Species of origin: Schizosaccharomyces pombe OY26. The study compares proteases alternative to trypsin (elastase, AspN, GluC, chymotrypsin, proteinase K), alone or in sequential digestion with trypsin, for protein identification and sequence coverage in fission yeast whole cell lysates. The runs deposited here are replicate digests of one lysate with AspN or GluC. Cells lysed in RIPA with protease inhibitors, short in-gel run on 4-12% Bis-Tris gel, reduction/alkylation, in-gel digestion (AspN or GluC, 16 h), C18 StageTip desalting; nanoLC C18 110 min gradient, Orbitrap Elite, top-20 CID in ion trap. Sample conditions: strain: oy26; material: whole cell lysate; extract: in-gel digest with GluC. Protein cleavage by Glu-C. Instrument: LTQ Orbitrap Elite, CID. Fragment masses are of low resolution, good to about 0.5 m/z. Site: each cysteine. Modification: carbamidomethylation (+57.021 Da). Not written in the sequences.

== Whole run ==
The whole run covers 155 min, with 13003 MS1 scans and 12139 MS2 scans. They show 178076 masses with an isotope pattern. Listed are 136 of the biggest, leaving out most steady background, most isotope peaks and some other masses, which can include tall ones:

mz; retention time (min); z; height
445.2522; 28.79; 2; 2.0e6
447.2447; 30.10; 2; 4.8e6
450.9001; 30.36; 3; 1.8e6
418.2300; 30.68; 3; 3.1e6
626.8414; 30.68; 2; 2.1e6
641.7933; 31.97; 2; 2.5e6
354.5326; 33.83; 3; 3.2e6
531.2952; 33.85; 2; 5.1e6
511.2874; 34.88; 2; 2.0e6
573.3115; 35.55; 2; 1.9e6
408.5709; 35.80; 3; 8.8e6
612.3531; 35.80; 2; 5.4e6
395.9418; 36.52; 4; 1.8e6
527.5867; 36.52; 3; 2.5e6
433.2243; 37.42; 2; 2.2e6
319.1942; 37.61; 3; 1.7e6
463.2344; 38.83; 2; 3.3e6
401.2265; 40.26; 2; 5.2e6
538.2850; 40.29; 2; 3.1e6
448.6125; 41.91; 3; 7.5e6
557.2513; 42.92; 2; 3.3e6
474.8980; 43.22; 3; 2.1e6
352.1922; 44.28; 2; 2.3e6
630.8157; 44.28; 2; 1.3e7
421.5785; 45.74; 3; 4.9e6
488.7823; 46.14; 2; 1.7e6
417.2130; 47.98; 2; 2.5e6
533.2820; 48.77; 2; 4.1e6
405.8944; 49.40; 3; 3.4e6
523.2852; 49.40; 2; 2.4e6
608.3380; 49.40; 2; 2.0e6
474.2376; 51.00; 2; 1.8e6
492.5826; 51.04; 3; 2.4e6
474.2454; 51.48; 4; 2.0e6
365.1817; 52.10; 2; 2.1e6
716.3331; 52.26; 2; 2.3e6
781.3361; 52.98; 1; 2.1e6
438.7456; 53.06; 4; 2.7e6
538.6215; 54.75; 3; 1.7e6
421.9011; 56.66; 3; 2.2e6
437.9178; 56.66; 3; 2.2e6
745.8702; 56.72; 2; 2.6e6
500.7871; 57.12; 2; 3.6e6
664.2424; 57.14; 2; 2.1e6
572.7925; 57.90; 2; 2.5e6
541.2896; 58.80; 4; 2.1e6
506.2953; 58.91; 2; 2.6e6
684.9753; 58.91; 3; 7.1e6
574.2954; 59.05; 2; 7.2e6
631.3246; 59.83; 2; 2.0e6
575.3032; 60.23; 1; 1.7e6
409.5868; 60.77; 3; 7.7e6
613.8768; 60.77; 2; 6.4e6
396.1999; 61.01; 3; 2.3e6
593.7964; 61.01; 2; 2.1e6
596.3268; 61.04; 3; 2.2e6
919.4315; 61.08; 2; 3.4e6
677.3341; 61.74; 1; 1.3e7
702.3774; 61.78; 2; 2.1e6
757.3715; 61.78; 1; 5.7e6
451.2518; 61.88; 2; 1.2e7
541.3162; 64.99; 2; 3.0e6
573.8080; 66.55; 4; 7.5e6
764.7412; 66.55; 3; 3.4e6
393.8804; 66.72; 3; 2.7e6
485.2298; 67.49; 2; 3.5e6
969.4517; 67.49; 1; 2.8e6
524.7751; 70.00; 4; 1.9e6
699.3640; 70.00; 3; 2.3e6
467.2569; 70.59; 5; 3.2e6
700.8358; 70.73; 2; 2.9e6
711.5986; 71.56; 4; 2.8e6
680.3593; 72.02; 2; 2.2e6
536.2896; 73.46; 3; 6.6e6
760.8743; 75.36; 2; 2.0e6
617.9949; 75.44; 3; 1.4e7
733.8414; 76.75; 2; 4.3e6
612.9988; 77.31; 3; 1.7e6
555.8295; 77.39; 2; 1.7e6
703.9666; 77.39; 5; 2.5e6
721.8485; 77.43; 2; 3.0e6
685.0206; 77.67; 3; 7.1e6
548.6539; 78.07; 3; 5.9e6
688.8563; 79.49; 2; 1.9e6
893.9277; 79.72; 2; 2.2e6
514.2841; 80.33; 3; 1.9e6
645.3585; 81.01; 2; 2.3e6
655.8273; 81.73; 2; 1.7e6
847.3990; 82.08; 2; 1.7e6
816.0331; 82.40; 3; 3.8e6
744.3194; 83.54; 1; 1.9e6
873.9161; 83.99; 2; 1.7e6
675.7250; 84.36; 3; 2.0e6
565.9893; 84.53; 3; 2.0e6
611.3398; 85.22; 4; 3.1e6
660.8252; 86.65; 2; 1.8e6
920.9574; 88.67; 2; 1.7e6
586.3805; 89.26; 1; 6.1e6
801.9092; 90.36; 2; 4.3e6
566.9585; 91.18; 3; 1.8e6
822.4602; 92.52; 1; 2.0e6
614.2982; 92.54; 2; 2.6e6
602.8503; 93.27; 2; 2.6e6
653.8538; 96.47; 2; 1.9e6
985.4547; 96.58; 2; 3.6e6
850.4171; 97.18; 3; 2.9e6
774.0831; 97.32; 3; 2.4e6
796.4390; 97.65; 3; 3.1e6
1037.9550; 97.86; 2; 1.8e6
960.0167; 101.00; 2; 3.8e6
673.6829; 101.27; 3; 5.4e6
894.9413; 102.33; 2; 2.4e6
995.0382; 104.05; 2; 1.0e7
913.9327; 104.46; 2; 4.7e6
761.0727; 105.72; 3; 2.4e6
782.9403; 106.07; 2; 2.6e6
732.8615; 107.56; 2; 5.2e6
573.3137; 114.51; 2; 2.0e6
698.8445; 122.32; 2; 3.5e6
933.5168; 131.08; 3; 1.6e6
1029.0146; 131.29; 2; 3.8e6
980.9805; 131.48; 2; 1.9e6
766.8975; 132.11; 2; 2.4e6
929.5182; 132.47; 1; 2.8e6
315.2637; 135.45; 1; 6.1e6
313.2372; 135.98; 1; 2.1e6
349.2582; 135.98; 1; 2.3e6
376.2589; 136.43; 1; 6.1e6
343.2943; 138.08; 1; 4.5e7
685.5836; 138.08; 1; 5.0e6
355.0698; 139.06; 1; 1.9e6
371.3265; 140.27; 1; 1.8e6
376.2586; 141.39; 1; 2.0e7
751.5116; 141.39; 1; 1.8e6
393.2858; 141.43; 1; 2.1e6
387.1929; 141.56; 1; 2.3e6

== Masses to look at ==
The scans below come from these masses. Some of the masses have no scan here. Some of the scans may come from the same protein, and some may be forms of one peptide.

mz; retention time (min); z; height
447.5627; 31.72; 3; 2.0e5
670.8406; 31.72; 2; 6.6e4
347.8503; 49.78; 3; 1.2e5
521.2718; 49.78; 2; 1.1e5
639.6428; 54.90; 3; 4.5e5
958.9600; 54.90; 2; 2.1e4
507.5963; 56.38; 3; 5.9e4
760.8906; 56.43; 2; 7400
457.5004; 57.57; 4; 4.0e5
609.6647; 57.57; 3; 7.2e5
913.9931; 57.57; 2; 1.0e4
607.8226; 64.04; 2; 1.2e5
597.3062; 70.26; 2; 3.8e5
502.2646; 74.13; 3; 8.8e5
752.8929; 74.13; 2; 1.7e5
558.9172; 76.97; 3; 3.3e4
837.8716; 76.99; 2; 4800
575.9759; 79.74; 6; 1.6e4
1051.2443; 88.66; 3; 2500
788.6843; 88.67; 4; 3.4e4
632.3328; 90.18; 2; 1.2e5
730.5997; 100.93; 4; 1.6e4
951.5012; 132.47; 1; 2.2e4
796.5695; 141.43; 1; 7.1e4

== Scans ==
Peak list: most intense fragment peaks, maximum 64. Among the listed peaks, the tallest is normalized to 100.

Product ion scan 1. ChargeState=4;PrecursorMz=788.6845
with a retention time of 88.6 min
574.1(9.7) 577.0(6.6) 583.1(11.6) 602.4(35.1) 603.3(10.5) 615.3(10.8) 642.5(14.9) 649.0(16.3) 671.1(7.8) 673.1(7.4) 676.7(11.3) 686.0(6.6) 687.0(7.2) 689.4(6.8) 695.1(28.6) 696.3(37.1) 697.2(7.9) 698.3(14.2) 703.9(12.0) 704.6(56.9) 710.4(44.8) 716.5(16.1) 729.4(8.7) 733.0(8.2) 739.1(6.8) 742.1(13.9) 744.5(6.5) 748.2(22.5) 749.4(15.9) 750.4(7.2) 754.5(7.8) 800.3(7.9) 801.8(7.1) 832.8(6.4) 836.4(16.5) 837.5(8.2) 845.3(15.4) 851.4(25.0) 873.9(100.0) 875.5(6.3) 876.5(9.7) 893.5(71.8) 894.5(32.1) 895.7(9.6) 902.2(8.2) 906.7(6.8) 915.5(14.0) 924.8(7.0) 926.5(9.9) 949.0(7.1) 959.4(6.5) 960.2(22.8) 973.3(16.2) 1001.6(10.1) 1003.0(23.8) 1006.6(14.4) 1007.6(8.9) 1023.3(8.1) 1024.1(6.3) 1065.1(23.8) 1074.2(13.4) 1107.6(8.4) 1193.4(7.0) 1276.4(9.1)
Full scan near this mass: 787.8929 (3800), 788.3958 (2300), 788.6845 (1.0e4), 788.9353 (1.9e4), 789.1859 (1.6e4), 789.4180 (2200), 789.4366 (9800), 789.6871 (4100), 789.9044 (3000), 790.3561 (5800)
Possible peptides: {"TRYAKQQASLKLPLFPTTTIGSFPQTKE": "99%"}
Source protein: Probable 5-methyltetrahydropteroyltriglutamate--homocysteine methyltransferase (met26, Q9UT19)
Peaks accounted for:
| m/z | ion |
|---|---|
| 602.4 | y5 |
| 695.1 | b12(2+) |
| 703.9 | y13(2+) |
| 749.4 | y6 |
| 750.4 | y6 iso1 |
| 800.3 | b14(2+) |
| 836.4 | y7 |
| 837.5 | y7 iso1 |
| 873.9 | b15(2+) |
| 875.5 | y8-18 |
| 876.5 | b7 |
| 893.5 | y8 |
| 894.5 | y8 iso1 |
| 1006.6 | y9 |
| 1007.6 | y9 iso1 |
| 1023.3 | b18(2+) |
| 1107.6 | y10 |

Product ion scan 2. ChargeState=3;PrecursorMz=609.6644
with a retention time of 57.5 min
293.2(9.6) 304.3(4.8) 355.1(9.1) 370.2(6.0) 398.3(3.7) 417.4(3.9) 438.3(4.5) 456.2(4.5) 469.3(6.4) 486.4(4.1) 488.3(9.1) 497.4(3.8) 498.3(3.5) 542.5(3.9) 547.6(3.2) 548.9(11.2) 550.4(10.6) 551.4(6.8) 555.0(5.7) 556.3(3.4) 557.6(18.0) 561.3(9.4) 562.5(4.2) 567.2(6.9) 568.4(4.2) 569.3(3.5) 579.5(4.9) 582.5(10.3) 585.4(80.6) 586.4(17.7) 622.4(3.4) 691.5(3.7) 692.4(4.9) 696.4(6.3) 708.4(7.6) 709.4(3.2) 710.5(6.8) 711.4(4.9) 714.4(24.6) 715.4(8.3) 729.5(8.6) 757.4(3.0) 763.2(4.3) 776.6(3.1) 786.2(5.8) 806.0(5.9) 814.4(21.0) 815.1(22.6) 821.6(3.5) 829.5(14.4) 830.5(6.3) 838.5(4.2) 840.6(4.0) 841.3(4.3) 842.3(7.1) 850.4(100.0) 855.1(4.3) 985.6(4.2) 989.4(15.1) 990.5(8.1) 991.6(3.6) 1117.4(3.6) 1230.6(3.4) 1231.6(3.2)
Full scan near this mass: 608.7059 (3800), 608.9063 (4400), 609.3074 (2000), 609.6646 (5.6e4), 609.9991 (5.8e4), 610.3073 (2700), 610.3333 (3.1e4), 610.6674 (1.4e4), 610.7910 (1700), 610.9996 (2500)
Possible peptides: {"KAGIKVIQCDEPALRE": "99%"}
Source protein: Probable 5-methyltetrahydropteroyltriglutamate--homocysteine methyltransferase (met26, Q9UT19)
Peaks accounted for:
| m/z | ion |
|---|---|
| 293.2 | y5(2+) |
| 304.3 | y2 |
| 370.2 | b4 |
| 417.4 | y3 |
| 488.3 | y4 |
| 550.4 | y9-18(2+) |
| 557.6 | b10(2+) |
| 579.5 | b6-18 |
| 585.4 | y5 |
| 586.4 | y5 iso1 |
| 696.4 | y6-18 |
| 710.5 | b7 |
| 714.4 | y6 |
| 715.4 | y6 iso1 |
| 729.5 | y12(2+) |
| 786.2 | y13(2+) |
| 814.4 | y14(2+) |
| 821.6 | b8-17 |
| 829.5 | y7 |
| 830.5 | y7 iso1 |
| 838.5 | b8 |
| 840.6 | b15(2+) |
| 850.4 | y15(2+) |
| 989.4 | y8 |
| 990.5 | y8 iso1 |
| 1117.4 | y9 |
| 1230.6 | y10 |
| 1231.6 | y10 iso1 |

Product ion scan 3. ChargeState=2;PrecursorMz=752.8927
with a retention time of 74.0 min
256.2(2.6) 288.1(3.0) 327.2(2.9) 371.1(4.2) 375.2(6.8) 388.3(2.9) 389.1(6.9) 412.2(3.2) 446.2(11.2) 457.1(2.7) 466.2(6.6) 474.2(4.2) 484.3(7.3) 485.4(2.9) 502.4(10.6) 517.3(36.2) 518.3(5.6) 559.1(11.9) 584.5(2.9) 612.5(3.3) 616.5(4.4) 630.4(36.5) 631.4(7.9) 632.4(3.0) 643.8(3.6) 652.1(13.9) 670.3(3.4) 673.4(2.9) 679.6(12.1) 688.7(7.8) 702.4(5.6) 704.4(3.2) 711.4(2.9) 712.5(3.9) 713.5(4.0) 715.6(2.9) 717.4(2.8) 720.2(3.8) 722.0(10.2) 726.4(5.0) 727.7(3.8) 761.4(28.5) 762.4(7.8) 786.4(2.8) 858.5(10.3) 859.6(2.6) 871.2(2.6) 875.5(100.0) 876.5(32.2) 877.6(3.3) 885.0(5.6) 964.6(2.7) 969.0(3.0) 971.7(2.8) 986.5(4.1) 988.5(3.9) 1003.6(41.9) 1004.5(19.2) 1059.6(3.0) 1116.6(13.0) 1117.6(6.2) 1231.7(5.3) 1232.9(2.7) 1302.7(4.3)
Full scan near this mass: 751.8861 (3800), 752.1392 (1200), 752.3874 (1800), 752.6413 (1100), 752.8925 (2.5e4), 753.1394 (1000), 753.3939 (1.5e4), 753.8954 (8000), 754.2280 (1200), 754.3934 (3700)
Possible peptides: {"TTADLKNMIAAARE": "99%"}
Source protein: Probable 5-methyltetrahydropteroyltriglutamate--homocysteine methyltransferase (met26, Q9UT19)
Peaks accounted for:
| m/z | ion |
|---|---|
| 256.2 | b3-18 |
| 371.1 | b4-18 |
| 375.2 | y3 |
| 389.1 | b4 |
| 446.2 | y4 |
| 474.2 | a5 |
| 484.3 | b5-18 |
| 485.4 | b5-18 iso1 |
| 502.4 | b5 or y9(2+) |
| 517.3 | y5 |
| 518.3 | y5 iso1 |
| 559.1 | y10(2+) |
| 616.5 | y11(2+) |
| 630.4 | y6 or b6 |
| 652.1 | y12(2+) |
| 679.6 | b13(2+) |
| 702.4 | y13(2+) |
| 726.4 | b7-18 |
| 761.4 | y7 |
| 762.4 | y7 iso1 |
| 858.5 | y8-17 or b8-17 |
| 875.5 | y8 |
| 876.5 | y8 iso1 |
| 986.5 | y9-17 |
| 988.5 | b9 |
| 1003.6 | y9 |
| 1004.5 | y9 iso1 |
| 1059.6 | b10 |
| 1116.6 | y10 |
| 1117.6 | y10 iso1 |
| 1231.7 | y11 |
| 1302.7 | y12 |

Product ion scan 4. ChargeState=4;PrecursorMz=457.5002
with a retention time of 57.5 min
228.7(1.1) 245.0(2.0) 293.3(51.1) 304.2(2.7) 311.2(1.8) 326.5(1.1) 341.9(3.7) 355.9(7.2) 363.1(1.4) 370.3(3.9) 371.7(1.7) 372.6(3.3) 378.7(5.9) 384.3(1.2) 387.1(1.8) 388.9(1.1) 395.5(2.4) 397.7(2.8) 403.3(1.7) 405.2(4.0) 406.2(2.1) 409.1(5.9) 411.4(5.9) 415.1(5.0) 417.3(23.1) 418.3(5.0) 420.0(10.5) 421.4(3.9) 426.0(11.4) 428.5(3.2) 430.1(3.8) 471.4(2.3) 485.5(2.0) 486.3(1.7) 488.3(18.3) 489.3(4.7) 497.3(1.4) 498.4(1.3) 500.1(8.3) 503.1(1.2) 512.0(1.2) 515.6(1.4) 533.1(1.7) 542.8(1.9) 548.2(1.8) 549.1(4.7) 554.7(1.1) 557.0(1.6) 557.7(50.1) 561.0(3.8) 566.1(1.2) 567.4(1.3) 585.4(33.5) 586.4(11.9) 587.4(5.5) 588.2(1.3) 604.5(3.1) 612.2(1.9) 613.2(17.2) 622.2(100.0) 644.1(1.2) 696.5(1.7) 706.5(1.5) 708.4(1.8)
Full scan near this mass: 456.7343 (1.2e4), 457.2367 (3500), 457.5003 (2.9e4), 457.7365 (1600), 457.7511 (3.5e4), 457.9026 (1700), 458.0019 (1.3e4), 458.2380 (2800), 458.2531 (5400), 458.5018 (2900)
Same neutral mass as scan 2, at another charge and at about the same time. Recurring here: that scan's b4, b10(2+), y2, y3, y4, y5 and y5(2+).
Possible peptides: {"KAGIKVIQCDEPALRE": "99%"}
Source protein: Probable 5-methyltetrahydropteroyltriglutamate--homocysteine methyltransferase (met26, Q9UT19)
Peaks accounted for:
| m/z | ion |
|---|---|
| 293.3 | y5(2+) |
| 304.2 | y2 |
| 370.3 | b4 |
| 417.3 | y3 |
| 418.3 | y3 iso1 |
| 420.0 | b8(2+) |
| 488.3 | y4 |
| 489.3 | y4 iso1 |
| 500.1 | b9(2+) |
| 557.7 | b10(2+) |
| 585.4 | y5 |
| 586.4 | y5 iso1 |
| 613.2 | b11-18(2+) or b11-17(2+) |
| 622.2 | b11(2+) |

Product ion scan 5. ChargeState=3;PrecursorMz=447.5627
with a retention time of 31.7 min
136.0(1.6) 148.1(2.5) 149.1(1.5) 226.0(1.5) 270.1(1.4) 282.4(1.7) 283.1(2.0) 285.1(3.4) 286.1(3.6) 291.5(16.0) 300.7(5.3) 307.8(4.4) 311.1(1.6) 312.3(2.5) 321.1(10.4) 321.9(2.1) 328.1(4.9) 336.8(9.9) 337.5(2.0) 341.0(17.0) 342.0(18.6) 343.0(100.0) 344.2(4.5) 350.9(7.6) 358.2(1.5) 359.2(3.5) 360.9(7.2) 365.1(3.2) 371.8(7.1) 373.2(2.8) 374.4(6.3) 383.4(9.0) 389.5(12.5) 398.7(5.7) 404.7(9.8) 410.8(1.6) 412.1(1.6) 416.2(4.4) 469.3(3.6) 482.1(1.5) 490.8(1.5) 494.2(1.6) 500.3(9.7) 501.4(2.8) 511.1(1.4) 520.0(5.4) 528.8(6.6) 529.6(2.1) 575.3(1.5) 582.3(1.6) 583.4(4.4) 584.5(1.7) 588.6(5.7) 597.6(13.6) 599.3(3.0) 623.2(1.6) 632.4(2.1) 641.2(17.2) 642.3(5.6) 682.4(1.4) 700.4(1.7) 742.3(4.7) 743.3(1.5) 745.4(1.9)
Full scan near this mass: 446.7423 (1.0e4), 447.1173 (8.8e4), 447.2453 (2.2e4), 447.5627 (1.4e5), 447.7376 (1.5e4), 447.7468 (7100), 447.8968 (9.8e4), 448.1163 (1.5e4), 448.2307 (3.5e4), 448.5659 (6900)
Possible peptides: {"RQSKVTPQMHE": "99%"}
Source protein: Probable 5-methyltetrahydropteroyltriglutamate--homocysteine methyltransferase (met26, Q9UT19)
Peaks accounted for:
| m/z | ion |
|---|---|
| 148.1 | y1 |
| 321.1 | y5(2+) |
| 342.0 | b6-18(2+) or b6-17(2+) |
| 371.8 | y6(2+) |
| 416.2 | y3 |
| 500.3 | b4 |
| 501.4 | b4 iso1 |
| 597.6 | b10(2+) |
| 599.3 | b5 |
| 641.2 | y5 |
| 642.3 | y5 iso1 |
| 742.3 | y6 |
| 743.3 | y6 iso1 |

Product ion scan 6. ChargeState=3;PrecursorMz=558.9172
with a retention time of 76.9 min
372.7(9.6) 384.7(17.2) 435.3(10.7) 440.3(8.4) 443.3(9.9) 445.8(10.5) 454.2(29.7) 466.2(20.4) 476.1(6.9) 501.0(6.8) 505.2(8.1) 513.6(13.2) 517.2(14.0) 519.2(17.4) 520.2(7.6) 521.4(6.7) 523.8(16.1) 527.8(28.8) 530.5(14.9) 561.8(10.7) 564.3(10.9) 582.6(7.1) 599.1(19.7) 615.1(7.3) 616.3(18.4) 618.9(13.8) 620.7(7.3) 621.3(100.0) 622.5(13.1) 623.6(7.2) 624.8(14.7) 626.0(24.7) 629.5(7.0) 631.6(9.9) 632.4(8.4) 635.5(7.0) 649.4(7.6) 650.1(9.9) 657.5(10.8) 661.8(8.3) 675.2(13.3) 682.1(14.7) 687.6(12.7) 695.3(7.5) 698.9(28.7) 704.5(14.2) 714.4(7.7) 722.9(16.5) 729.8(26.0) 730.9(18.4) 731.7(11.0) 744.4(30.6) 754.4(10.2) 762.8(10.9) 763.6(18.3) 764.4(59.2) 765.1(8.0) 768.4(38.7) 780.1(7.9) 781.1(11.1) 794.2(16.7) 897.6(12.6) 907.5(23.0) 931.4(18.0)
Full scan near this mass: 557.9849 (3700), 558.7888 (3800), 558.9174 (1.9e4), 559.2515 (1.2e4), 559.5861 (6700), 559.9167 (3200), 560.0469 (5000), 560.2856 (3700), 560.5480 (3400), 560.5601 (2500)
Possible peptides: {"RNDMVQYFGERME": "99%"}
Source protein: Probable 5-methyltetrahydropteroyltriglutamate--homocysteine methyltransferase (met26, Q9UT19)
Peaks accounted for:
| m/z | ion |
|---|---|
| 372.7 | b6(2+) |
| 384.7 | y6(2+) |
| 435.3 | y3 |
| 454.2 | b7(2+) |
| 466.2 | y7(2+) |
| 517.2 | b4 |
| 527.8 | b8(2+) |
| 530.5 | y8(2+) |
| 564.3 | y4 |
| 616.3 | b5 |
| 620.7 | b10(2+) |
| 621.3 | y5 |
| 622.5 | y5 iso1 |
| 698.9 | b11(2+) |
| 744.4 | b6 |
| 764.4 | b12(2+) |
| 768.4 | y6 |
| 907.5 | b7 |
| 931.4 | y7 |

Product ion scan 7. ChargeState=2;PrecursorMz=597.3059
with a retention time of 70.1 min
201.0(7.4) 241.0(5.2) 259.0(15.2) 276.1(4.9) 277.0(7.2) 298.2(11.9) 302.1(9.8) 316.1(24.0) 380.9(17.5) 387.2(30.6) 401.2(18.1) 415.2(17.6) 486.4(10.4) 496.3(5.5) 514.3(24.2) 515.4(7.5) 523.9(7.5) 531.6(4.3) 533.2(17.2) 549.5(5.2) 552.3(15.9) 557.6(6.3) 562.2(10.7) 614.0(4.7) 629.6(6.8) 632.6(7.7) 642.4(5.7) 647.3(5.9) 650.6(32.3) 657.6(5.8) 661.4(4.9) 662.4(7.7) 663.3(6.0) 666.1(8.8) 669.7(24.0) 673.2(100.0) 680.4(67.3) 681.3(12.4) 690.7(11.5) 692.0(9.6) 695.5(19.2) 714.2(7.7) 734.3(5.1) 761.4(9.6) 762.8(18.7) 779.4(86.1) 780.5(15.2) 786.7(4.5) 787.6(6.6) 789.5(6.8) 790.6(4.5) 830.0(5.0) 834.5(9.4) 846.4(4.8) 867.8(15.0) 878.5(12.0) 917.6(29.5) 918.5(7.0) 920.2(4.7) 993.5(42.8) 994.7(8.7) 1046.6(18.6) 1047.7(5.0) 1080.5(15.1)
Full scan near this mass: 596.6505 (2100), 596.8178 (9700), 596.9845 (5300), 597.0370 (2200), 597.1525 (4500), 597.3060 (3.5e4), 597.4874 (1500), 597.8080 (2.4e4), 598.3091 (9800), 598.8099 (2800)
Possible peptides: {"ISDVVKFQEE": "99%"}
Source protein: Probable 5-methyltetrahydropteroyltriglutamate--homocysteine methyltransferase (met26, Q9UT19)
Peaks accounted for:
| m/z | ion |
|---|---|
| 201.0 | b2 |
| 277.0 | y2 |
| 298.2 | b3-18 |
| 316.1 | b3 |
| 387.2 | a4 or y3-18 |
| 415.2 | b4 |
| 496.3 | b5-18 |
| 514.3 | b5 |
| 515.4 | b5 iso1 |
| 552.3 | y4 |
| 642.4 | b6 |
| 662.4 | y5-18 |
| 680.4 | y5 |
| 681.3 | y5 iso1 |
| 761.4 | y6-18 or a7 |
| 779.4 | y6 |
| 780.5 | y6 iso1 |
| 789.5 | b7 |
| 878.5 | y7 |
| 917.6 | b8 |
| 918.5 | b8 iso1 |
| 993.5 | y8 |
| 1046.6 | b9 |
| 1047.7 | b9 iso1 |
| 1080.5 | y9 |

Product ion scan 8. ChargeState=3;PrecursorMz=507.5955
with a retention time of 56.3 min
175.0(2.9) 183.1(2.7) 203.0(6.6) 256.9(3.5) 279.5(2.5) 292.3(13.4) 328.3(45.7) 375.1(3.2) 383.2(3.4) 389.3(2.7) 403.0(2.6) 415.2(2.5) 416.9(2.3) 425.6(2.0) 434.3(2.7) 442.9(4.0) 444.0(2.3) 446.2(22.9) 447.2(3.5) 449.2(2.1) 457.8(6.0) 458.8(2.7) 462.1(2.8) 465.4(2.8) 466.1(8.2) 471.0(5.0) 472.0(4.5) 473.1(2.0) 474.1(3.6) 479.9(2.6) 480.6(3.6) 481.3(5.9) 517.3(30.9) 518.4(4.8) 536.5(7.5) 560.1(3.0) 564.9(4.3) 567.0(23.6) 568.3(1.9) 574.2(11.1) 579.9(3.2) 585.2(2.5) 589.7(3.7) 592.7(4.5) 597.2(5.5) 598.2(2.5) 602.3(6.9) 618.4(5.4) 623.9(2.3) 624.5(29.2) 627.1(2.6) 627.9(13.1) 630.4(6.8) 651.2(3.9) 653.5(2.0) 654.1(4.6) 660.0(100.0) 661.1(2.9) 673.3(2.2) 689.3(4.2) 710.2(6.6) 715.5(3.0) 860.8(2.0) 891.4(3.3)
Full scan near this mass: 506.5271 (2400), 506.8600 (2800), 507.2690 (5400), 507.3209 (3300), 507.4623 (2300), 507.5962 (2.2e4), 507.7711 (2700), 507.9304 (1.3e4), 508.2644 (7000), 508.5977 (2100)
Against scan 3, the neutral mass is about 15.99 Da heavier. Shared peaks include that scan's y3 and y5. Moved by the same mass, divided by the ion's charge: that scan's y10(2+) to 567.0, y11(2+) to 624.5, y12(2+) to 660.0.
Possible peptides: {"TTADLKNM[Oxidation]IAAARE": "99%"}
Source protein: Probable 5-methyltetrahydropteroyltriglutamate--homocysteine methyltransferase (met26, Q9UT19)
Peaks accounted for:
| m/z | ion |
|---|---|
| 203.0 | b2 |
| 375.1 | y3 |
| 517.3 | y5 |
| 518.4 | y5 iso1 |
| 567.0 | y10(2+) |
| 574.2 | b11(2+) |
| 624.5 | y11(2+) |
| 660.0 | y12(2+) |

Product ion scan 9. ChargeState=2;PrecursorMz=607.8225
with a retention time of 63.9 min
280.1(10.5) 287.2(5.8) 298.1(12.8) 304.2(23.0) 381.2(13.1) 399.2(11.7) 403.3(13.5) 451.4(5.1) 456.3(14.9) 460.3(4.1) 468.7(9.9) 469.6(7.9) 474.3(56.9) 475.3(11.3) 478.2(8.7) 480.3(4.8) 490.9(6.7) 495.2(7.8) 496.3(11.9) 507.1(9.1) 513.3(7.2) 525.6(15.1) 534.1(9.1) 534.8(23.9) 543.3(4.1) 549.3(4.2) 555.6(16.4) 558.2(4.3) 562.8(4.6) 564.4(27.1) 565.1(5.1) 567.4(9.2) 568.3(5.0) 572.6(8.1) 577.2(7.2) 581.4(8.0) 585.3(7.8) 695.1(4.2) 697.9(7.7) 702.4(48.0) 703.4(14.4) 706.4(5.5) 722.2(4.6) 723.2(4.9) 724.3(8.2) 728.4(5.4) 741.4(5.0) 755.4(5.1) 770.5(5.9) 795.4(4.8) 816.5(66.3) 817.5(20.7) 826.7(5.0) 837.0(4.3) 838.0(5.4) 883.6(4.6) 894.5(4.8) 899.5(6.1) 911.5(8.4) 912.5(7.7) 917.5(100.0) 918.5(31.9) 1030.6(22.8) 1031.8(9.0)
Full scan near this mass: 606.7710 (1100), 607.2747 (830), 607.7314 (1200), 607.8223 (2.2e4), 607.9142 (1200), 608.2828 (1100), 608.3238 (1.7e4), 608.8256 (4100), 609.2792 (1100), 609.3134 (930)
Possible peptides: {"SPITNVEAVRE": "99%"}
Source protein: Probable 5-methyltetrahydropteroyltriglutamate--homocysteine methyltransferase (met26, Q9UT19)
Peaks accounted for:
| m/z | ion |
|---|---|
| 280.1 | b3-18 |
| 287.2 | y2-17 |
| 298.1 | b3 |
| 304.2 | y2 |
| 381.2 | b4-18 |
| 399.2 | b4 |
| 403.3 | y3 |
| 456.3 | y4-18 |
| 474.3 | y4 |
| 475.3 | y4 iso1 |
| 495.2 | b5-18 |
| 496.3 | b5-17 |
| 513.3 | b5 |
| 564.4 | y10(2+) |
| 585.3 | y5-18 |
| 702.4 | y6 |
| 703.4 | y6 iso1 |
| 724.3 | b7-17 |
| 741.4 | b7 |
| 795.4 | b8-17 |
| 816.5 | y7 |
| 817.5 | y7 iso1 |
| 894.5 | b9-17 |
| 899.5 | y8-18 |
| 911.5 | b9 |
| 917.5 | y8 |
| 918.5 | y8 iso1 |
| 1030.6 | y9 |
| 1031.8 | y9 iso1 |

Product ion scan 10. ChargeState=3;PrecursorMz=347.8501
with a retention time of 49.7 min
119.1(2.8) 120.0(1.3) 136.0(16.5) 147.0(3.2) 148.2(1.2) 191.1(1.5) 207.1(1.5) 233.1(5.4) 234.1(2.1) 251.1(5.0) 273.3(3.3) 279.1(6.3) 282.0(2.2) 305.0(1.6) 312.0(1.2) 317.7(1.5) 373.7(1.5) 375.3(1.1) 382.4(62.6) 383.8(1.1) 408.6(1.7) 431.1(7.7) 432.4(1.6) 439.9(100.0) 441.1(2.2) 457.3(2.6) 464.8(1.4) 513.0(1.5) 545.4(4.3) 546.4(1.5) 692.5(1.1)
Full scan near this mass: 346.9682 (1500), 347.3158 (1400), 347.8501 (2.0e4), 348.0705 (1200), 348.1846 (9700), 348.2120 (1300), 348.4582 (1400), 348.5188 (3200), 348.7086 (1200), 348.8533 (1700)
Possible peptides: {"YDAFIRKE": "99%"}
Source protein: Probable 5-methyltetrahydropteroyltriglutamate--homocysteine methyltransferase (met26, Q9UT19)
Peaks accounted for:
| m/z | ion |
|---|---|
| 136.0 | Y immonium |
| 251.1 | a2 |
| 273.3 | y4(2+) |
| 279.1 | b2 |
| 382.4 | y6(2+) |
| 439.9 | y7(2+) |
| 545.4 | y4 |
| 546.4 | y4 iso1 |

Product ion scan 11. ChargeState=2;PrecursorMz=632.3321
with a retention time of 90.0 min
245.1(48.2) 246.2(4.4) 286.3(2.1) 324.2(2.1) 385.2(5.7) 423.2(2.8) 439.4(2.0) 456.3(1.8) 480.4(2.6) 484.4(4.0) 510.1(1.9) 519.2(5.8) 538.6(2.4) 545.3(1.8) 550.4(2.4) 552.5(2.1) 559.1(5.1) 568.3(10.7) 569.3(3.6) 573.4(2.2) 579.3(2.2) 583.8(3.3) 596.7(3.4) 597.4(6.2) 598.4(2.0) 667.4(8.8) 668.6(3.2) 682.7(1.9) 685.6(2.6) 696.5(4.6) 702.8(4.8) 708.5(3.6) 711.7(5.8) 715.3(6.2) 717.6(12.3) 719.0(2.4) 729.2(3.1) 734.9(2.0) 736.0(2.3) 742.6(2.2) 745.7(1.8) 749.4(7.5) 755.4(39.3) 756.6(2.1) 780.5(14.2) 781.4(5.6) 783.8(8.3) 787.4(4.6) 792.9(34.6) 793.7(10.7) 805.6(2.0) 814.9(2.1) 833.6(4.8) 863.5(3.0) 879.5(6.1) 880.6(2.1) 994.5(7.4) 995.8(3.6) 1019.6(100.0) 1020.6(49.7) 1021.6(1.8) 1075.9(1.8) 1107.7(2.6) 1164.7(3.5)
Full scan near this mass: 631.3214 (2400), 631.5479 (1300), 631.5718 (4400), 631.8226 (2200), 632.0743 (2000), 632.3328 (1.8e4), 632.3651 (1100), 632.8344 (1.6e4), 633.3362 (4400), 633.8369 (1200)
Possible peptides: {"VGLDVLVHGEPE": "99%"}
Source protein: Probable 5-methyltetrahydropteroyltriglutamate--homocysteine methyltransferase (met26, Q9UT19)
Peaks accounted for:
| m/z | ion |
|---|---|
| 245.1 | y2 |
| 385.2 | b4 |
| 484.4 | b5 |
| 550.4 | y5-18 |
| 568.3 | y5 |
| 569.3 | y5 iso1 |
| 579.3 | b6-18 |
| 597.4 | b6 |
| 598.4 | b6 iso1 |
| 667.4 | y6 |
| 696.5 | b7 |
| 780.5 | y7 |
| 781.4 | y7 iso1 |
| 833.6 | b8 |
| 879.5 | y8 |
| 880.6 | y8 iso1 |
| 994.5 | y9 |
| 1019.6 | b10 |
| 1020.6 | b10 iso1 |
| 1107.7 | y10 |
| 1164.7 | y11 |

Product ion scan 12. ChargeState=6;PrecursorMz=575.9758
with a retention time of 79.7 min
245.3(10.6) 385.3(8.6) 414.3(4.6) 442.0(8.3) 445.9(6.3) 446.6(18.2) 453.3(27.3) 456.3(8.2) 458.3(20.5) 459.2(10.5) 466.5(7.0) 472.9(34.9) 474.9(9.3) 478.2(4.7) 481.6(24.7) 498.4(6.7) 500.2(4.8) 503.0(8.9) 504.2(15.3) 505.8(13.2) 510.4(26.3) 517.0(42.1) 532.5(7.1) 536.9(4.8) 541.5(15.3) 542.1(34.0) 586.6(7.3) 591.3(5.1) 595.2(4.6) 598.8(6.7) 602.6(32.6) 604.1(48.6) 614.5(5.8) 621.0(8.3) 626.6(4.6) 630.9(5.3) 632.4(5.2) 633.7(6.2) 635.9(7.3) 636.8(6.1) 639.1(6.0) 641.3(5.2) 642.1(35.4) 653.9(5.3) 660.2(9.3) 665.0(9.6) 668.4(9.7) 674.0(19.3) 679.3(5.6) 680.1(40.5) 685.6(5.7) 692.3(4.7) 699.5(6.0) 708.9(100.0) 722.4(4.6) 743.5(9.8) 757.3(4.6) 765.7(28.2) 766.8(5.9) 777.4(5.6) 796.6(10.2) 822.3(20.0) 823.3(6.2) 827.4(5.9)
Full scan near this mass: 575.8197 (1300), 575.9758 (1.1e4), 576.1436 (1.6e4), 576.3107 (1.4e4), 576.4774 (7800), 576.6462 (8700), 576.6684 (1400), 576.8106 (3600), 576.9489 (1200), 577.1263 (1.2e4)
Possible peptides: {"RIDAIVKHVPKDHLWLNPDCGLKTRGWPE": "90%"}
Source protein: Probable 5-methyltetrahydropteroyltriglutamate--homocysteine methyltransferase (met26, Q9UT19)
Peaks accounted for:
| m/z | ion |
|---|---|
| 245.3 | y2 |
| 385.3 | b3 |
| 456.3 | b4 |
| 517.0 | b9(2+) |
| 542.1 | b14(3+) |
| 602.6 | y10(2+) |
| 604.1 | b15(3+) |
| 668.4 | b6 |
| 765.7 | y13(2+) |
| 796.6 | b7 |
| 822.3 | y14(2+) |

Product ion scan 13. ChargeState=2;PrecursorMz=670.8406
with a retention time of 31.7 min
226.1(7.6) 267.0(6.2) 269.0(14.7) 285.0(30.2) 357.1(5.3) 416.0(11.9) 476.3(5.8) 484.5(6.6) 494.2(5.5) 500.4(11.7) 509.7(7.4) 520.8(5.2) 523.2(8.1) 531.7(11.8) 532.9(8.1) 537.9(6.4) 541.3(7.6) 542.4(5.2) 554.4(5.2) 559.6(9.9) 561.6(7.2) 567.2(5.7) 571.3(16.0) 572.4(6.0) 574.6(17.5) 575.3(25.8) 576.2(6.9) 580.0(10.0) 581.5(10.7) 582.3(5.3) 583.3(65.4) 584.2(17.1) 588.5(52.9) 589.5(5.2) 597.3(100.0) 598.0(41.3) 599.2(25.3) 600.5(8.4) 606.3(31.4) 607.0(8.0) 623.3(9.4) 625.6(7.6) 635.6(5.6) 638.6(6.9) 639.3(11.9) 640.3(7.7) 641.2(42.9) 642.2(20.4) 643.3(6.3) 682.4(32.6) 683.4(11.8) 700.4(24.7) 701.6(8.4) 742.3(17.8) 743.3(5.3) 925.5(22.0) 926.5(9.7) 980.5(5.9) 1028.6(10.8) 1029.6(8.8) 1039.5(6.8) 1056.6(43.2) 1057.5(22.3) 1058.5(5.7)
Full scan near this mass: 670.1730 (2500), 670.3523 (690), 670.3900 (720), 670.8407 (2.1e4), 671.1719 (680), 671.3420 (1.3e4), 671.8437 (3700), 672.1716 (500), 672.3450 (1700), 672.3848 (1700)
The same neutral mass as scan 5, in a different charge state and at about the same time. The peaks in common include that scan's b10(2+), y3, y5 and y6.
Possible peptides: {"RQSKVTPQMHE": "99%"}
Source protein: Probable 5-methyltetrahydropteroyltriglutamate--homocysteine methyltransferase (met26, Q9UT19)
Peaks accounted for:
| m/z | ion |
|---|---|
| 285.0 | y2 |
| 416.0 | y3 |
| 571.3 | a5 |
| 597.3 | b10(2+) |
| 641.2 | y5 |
| 642.2 | y5 iso1 |
| 682.4 | b6-18 |
| 683.4 | b6-18 iso1 |
| 700.4 | b6 |
| 701.6 | b6 iso1 |
| 742.3 | y6 |
| 743.3 | y6 iso1 |
| 925.5 | b8 |
| 926.5 | b8 iso1 |
| 1056.6 | y9 or b9 |

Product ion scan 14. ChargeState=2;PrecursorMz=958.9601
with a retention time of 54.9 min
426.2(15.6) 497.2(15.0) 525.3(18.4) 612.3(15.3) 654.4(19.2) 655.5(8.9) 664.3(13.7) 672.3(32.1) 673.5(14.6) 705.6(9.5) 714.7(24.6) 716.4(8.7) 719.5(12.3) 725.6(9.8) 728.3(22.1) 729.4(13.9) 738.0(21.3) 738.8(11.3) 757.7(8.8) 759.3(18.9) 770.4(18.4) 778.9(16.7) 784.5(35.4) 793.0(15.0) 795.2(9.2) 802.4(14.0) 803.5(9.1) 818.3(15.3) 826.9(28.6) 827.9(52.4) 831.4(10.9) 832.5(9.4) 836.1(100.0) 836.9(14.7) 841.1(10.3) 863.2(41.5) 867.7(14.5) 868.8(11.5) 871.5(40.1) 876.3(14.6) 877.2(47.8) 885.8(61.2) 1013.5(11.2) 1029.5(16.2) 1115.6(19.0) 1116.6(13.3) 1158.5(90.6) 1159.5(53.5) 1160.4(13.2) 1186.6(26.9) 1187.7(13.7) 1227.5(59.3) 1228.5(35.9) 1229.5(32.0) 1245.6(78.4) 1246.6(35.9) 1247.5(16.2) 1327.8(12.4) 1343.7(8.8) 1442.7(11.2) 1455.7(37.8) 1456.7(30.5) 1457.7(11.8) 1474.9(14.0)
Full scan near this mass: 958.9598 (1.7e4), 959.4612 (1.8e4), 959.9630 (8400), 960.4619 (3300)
Possible peptides: {"ANAADCKARAESPITNVE": "99%"}
Source protein: Probable 5-methyltetrahydropteroyltriglutamate--homocysteine methyltransferase (met26, Q9UT19)
Peaks accounted for:
| m/z | ion |
|---|---|
| 426.2 | b5-17 |
| 654.4 | y6-18 |
| 655.5 | y6-18 iso1 |
| 672.3 | y6 |
| 673.5 | y6 iso1 |
| 738.0 | y13(2+) |
| 759.3 | y7 |
| 802.4 | b8 |
| 803.5 | b8 iso1 |
| 836.1 | b16(2+) |
| 885.8 | b17(2+) |
| 1029.5 | b10 |
| 1115.6 | y10 |
| 1116.6 | y10 iso1 |
| 1158.5 | b11 |
| 1159.5 | b11 iso1 |
| 1186.6 | y11 |
| 1187.7 | y11 iso1 |
| 1227.5 | b12-18 |
| 1228.5 | b12-18 iso1 |
| 1245.6 | b12 |
| 1246.6 | b12 iso1 |
| 1455.7 | b14 |
| 1456.7 | b14 iso1 |
| 1474.9 | y13 |

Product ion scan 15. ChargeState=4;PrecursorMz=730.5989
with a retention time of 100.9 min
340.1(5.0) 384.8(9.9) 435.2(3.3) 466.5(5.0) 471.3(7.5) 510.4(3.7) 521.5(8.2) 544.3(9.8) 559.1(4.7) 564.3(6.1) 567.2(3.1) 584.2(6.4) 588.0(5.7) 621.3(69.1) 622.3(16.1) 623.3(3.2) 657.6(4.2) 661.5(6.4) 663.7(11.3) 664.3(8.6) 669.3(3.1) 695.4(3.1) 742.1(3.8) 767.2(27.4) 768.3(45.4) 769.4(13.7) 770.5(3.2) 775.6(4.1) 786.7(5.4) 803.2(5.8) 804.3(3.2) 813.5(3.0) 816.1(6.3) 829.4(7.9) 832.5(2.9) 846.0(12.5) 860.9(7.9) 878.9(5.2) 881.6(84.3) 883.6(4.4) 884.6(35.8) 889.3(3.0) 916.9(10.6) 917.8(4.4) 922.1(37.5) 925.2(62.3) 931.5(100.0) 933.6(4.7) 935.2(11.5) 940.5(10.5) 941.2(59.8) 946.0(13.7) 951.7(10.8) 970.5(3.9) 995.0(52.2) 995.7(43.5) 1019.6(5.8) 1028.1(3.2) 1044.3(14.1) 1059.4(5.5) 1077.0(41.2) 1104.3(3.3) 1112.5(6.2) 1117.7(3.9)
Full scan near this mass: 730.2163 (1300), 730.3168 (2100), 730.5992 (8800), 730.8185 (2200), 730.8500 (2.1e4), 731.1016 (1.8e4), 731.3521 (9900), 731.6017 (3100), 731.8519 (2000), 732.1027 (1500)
Compared with scan 6, this peptide measures about 1244.64 Da heavier. Recurring here: scan 6's y3, y4, y5, y6, y6(2+) and y7. Shifted by that mass, divided by the ion's charge: that scan's b6(2+) to 995.0 (b18(2+) here).
Possible peptides: {"VGLDVLVHGEPERNDMVQYFGERME": "99%"}
Source protein: Probable 5-methyltetrahydropteroyltriglutamate--homocysteine methyltransferase (met26, Q9UT19)
Peaks accounted for:
| m/z | ion |
|---|---|
| 384.8 | y6(2+) |
| 435.2 | y3 |
| 544.3 | b15(3+) |
| 564.3 | y4 |
| 621.3 | y5 |
| 622.3 | y5 iso1 |
| 663.7 | b18(3+) |
| 767.2 | b20(3+) |
| 768.3 | y6 |
| 769.4 | y6 iso1 |
| 816.1 | b15(2+) |
| 846.0 | y21(3+) |
| 881.6 | b16(2+) |
| 922.1 | y23(3+) or b17-18(2+) |
| 925.2 | b24(3+) |
| 931.5 | y7 |
| 941.2 | y24(3+) |
| 995.0 | b18(2+) |
| 1019.6 | b10 |
| 1044.3 | y17(2+) |
| 1059.4 | y8 |
| 1112.5 | y18(2+) |

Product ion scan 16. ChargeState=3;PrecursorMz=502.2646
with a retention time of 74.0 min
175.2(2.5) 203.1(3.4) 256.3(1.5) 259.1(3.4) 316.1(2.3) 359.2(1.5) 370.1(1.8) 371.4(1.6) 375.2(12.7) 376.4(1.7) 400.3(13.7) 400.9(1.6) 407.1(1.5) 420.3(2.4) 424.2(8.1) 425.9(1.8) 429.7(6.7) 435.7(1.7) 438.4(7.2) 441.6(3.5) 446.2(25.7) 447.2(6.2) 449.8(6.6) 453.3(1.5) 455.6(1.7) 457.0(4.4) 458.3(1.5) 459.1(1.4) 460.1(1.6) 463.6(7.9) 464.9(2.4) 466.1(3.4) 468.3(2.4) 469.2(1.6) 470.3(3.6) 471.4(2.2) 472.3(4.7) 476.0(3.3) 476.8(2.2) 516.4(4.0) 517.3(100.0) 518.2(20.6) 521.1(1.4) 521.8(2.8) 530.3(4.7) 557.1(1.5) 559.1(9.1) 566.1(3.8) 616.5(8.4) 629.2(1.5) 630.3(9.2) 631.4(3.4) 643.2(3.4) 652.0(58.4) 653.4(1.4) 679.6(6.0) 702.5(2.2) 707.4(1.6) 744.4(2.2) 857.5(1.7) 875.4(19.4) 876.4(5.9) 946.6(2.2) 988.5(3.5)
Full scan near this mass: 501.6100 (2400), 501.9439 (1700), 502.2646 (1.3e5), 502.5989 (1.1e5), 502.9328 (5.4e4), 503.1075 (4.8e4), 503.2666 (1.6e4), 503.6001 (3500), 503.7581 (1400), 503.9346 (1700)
Same neutral mass as scan 3, at another charge and at about the same time. The peaks in common include scan 3's b13(2+), y3, y4, y5, y10(2+), y11(2+), y12(2+) and y13(2+).
Possible peptides: {"TTADLKNMIAAARE": "99%"}
Source protein: Probable 5-methyltetrahydropteroyltriglutamate--homocysteine methyltransferase (met26, Q9UT19)
Peaks accounted for:
| m/z | ion |
|---|---|
| 203.1 | b2 |
| 259.1 | y5(2+) |
| 375.2 | y3 |
| 446.2 | y4 |
| 447.2 | y4 iso1 |
| 517.3 | y5 |
| 518.2 | y5 iso1 |
| 530.3 | b10(2+) |
| 559.1 | y10(2+) |
| 616.5 | y11(2+) |
| 630.3 | y6 or b6 |
| 652.0 | y12(2+) |
| 679.6 | b13(2+) |
| 702.5 | y13(2+) |
| 744.4 | b7 |
| 875.4 | y8 or b8 |
| 988.5 | b9 |

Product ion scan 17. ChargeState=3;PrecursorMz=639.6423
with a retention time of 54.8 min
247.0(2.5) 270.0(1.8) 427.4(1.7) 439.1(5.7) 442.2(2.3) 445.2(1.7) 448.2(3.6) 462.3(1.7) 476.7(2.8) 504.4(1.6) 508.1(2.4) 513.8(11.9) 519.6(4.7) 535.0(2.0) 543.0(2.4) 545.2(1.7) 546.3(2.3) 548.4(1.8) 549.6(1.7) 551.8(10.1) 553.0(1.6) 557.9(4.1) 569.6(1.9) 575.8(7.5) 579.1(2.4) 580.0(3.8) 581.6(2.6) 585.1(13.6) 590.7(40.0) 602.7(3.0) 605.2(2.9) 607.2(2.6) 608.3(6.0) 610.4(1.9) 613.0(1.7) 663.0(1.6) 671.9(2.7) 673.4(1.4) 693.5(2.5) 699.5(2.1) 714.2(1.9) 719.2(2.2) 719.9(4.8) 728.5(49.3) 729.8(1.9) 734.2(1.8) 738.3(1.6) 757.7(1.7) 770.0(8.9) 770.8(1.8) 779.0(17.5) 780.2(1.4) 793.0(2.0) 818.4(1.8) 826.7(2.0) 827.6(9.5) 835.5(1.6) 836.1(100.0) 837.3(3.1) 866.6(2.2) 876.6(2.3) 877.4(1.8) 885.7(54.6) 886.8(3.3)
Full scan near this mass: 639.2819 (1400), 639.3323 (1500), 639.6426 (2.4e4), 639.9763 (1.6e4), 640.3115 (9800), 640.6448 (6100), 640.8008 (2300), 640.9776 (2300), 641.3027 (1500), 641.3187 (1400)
Possible peptides: {"ANAADCKARAESPITNVE": "99%"}
Source protein: Probable 5-methyltetrahydropteroyltriglutamate--homocysteine methyltransferase (met26, Q9UT19)
Peaks accounted for:
| m/z | ion |
|---|---|
| 247.0 | y2 |
| 513.8 | b15-18(3+) |
| 551.8 | b16-18(3+) |
| 580.0 | b11(2+) |
| 590.7 | b17(3+) |
| 671.9 | b13(2+) |
| 728.5 | b14(2+) |
| 770.0 | b15-18(2+) |
| 779.0 | b15(2+) |
| 836.1 | b16(2+) |
| 866.6 | y16(2+) |
| 885.7 | b17(2+) |

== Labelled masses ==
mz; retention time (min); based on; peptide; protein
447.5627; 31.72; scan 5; RQSKVTPQMHE; met26
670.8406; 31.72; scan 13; RQSKVTPQMHE; met26
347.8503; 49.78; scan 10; YDAFIRKE; met26
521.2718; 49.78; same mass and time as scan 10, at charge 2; YDAFIRKE; met26
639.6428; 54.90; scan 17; ANAADCKARAESPITNVE; met26
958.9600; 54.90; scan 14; ANAADCKARAESPITNVE; met26
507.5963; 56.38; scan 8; TTADLKNM[Oxidation]IAAARE; met26
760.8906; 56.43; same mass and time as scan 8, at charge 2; TTADLKNM[Oxidation]IAAARE; met26
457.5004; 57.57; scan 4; KAGIKVIQCDEPALRE; met26
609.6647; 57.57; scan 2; KAGIKVIQCDEPALRE; met26
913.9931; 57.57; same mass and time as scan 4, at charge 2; KAGIKVIQCDEPALRE; met26
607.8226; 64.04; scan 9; SPITNVEAVRE; met26
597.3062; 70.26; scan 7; ISDVVKFQEE; met26
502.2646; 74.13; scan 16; TTADLKNMIAAARE; met26
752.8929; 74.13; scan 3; TTADLKNMIAAARE; met26
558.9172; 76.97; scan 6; RNDMVQYFGERME; met26
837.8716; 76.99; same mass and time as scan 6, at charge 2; RNDMVQYFGERME; met26
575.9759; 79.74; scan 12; RIDAIVKHVPKDHLWLNPDCGLKTRGWPE; met26
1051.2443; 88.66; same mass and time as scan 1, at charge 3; TRYAKQQASLKLPLFPTTTIGSFPQTKE; met26
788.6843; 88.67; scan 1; TRYAKQQASLKLPLFPTTTIGSFPQTKE; met26
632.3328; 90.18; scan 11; VGLDVLVHGEPE; met26
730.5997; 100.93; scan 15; VGLDVLVHGEPERNDMVQYFGERME; met26
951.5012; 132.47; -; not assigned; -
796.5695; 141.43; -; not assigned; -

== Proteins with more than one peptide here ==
- Scans 1, 2, 3, 4, 5, 6, 7, 8, 9, 10, 11, 12, 13, 14, 15, 16 and 17: 12 peptides of Probable 5-methyltetrahydropteroyltriglutamate--homocysteine methyltransferase (met26, Q9UT19). These scans cover residues 384-416, 423-450, 468-510, 601-616 and 716-758 of its 764 residues.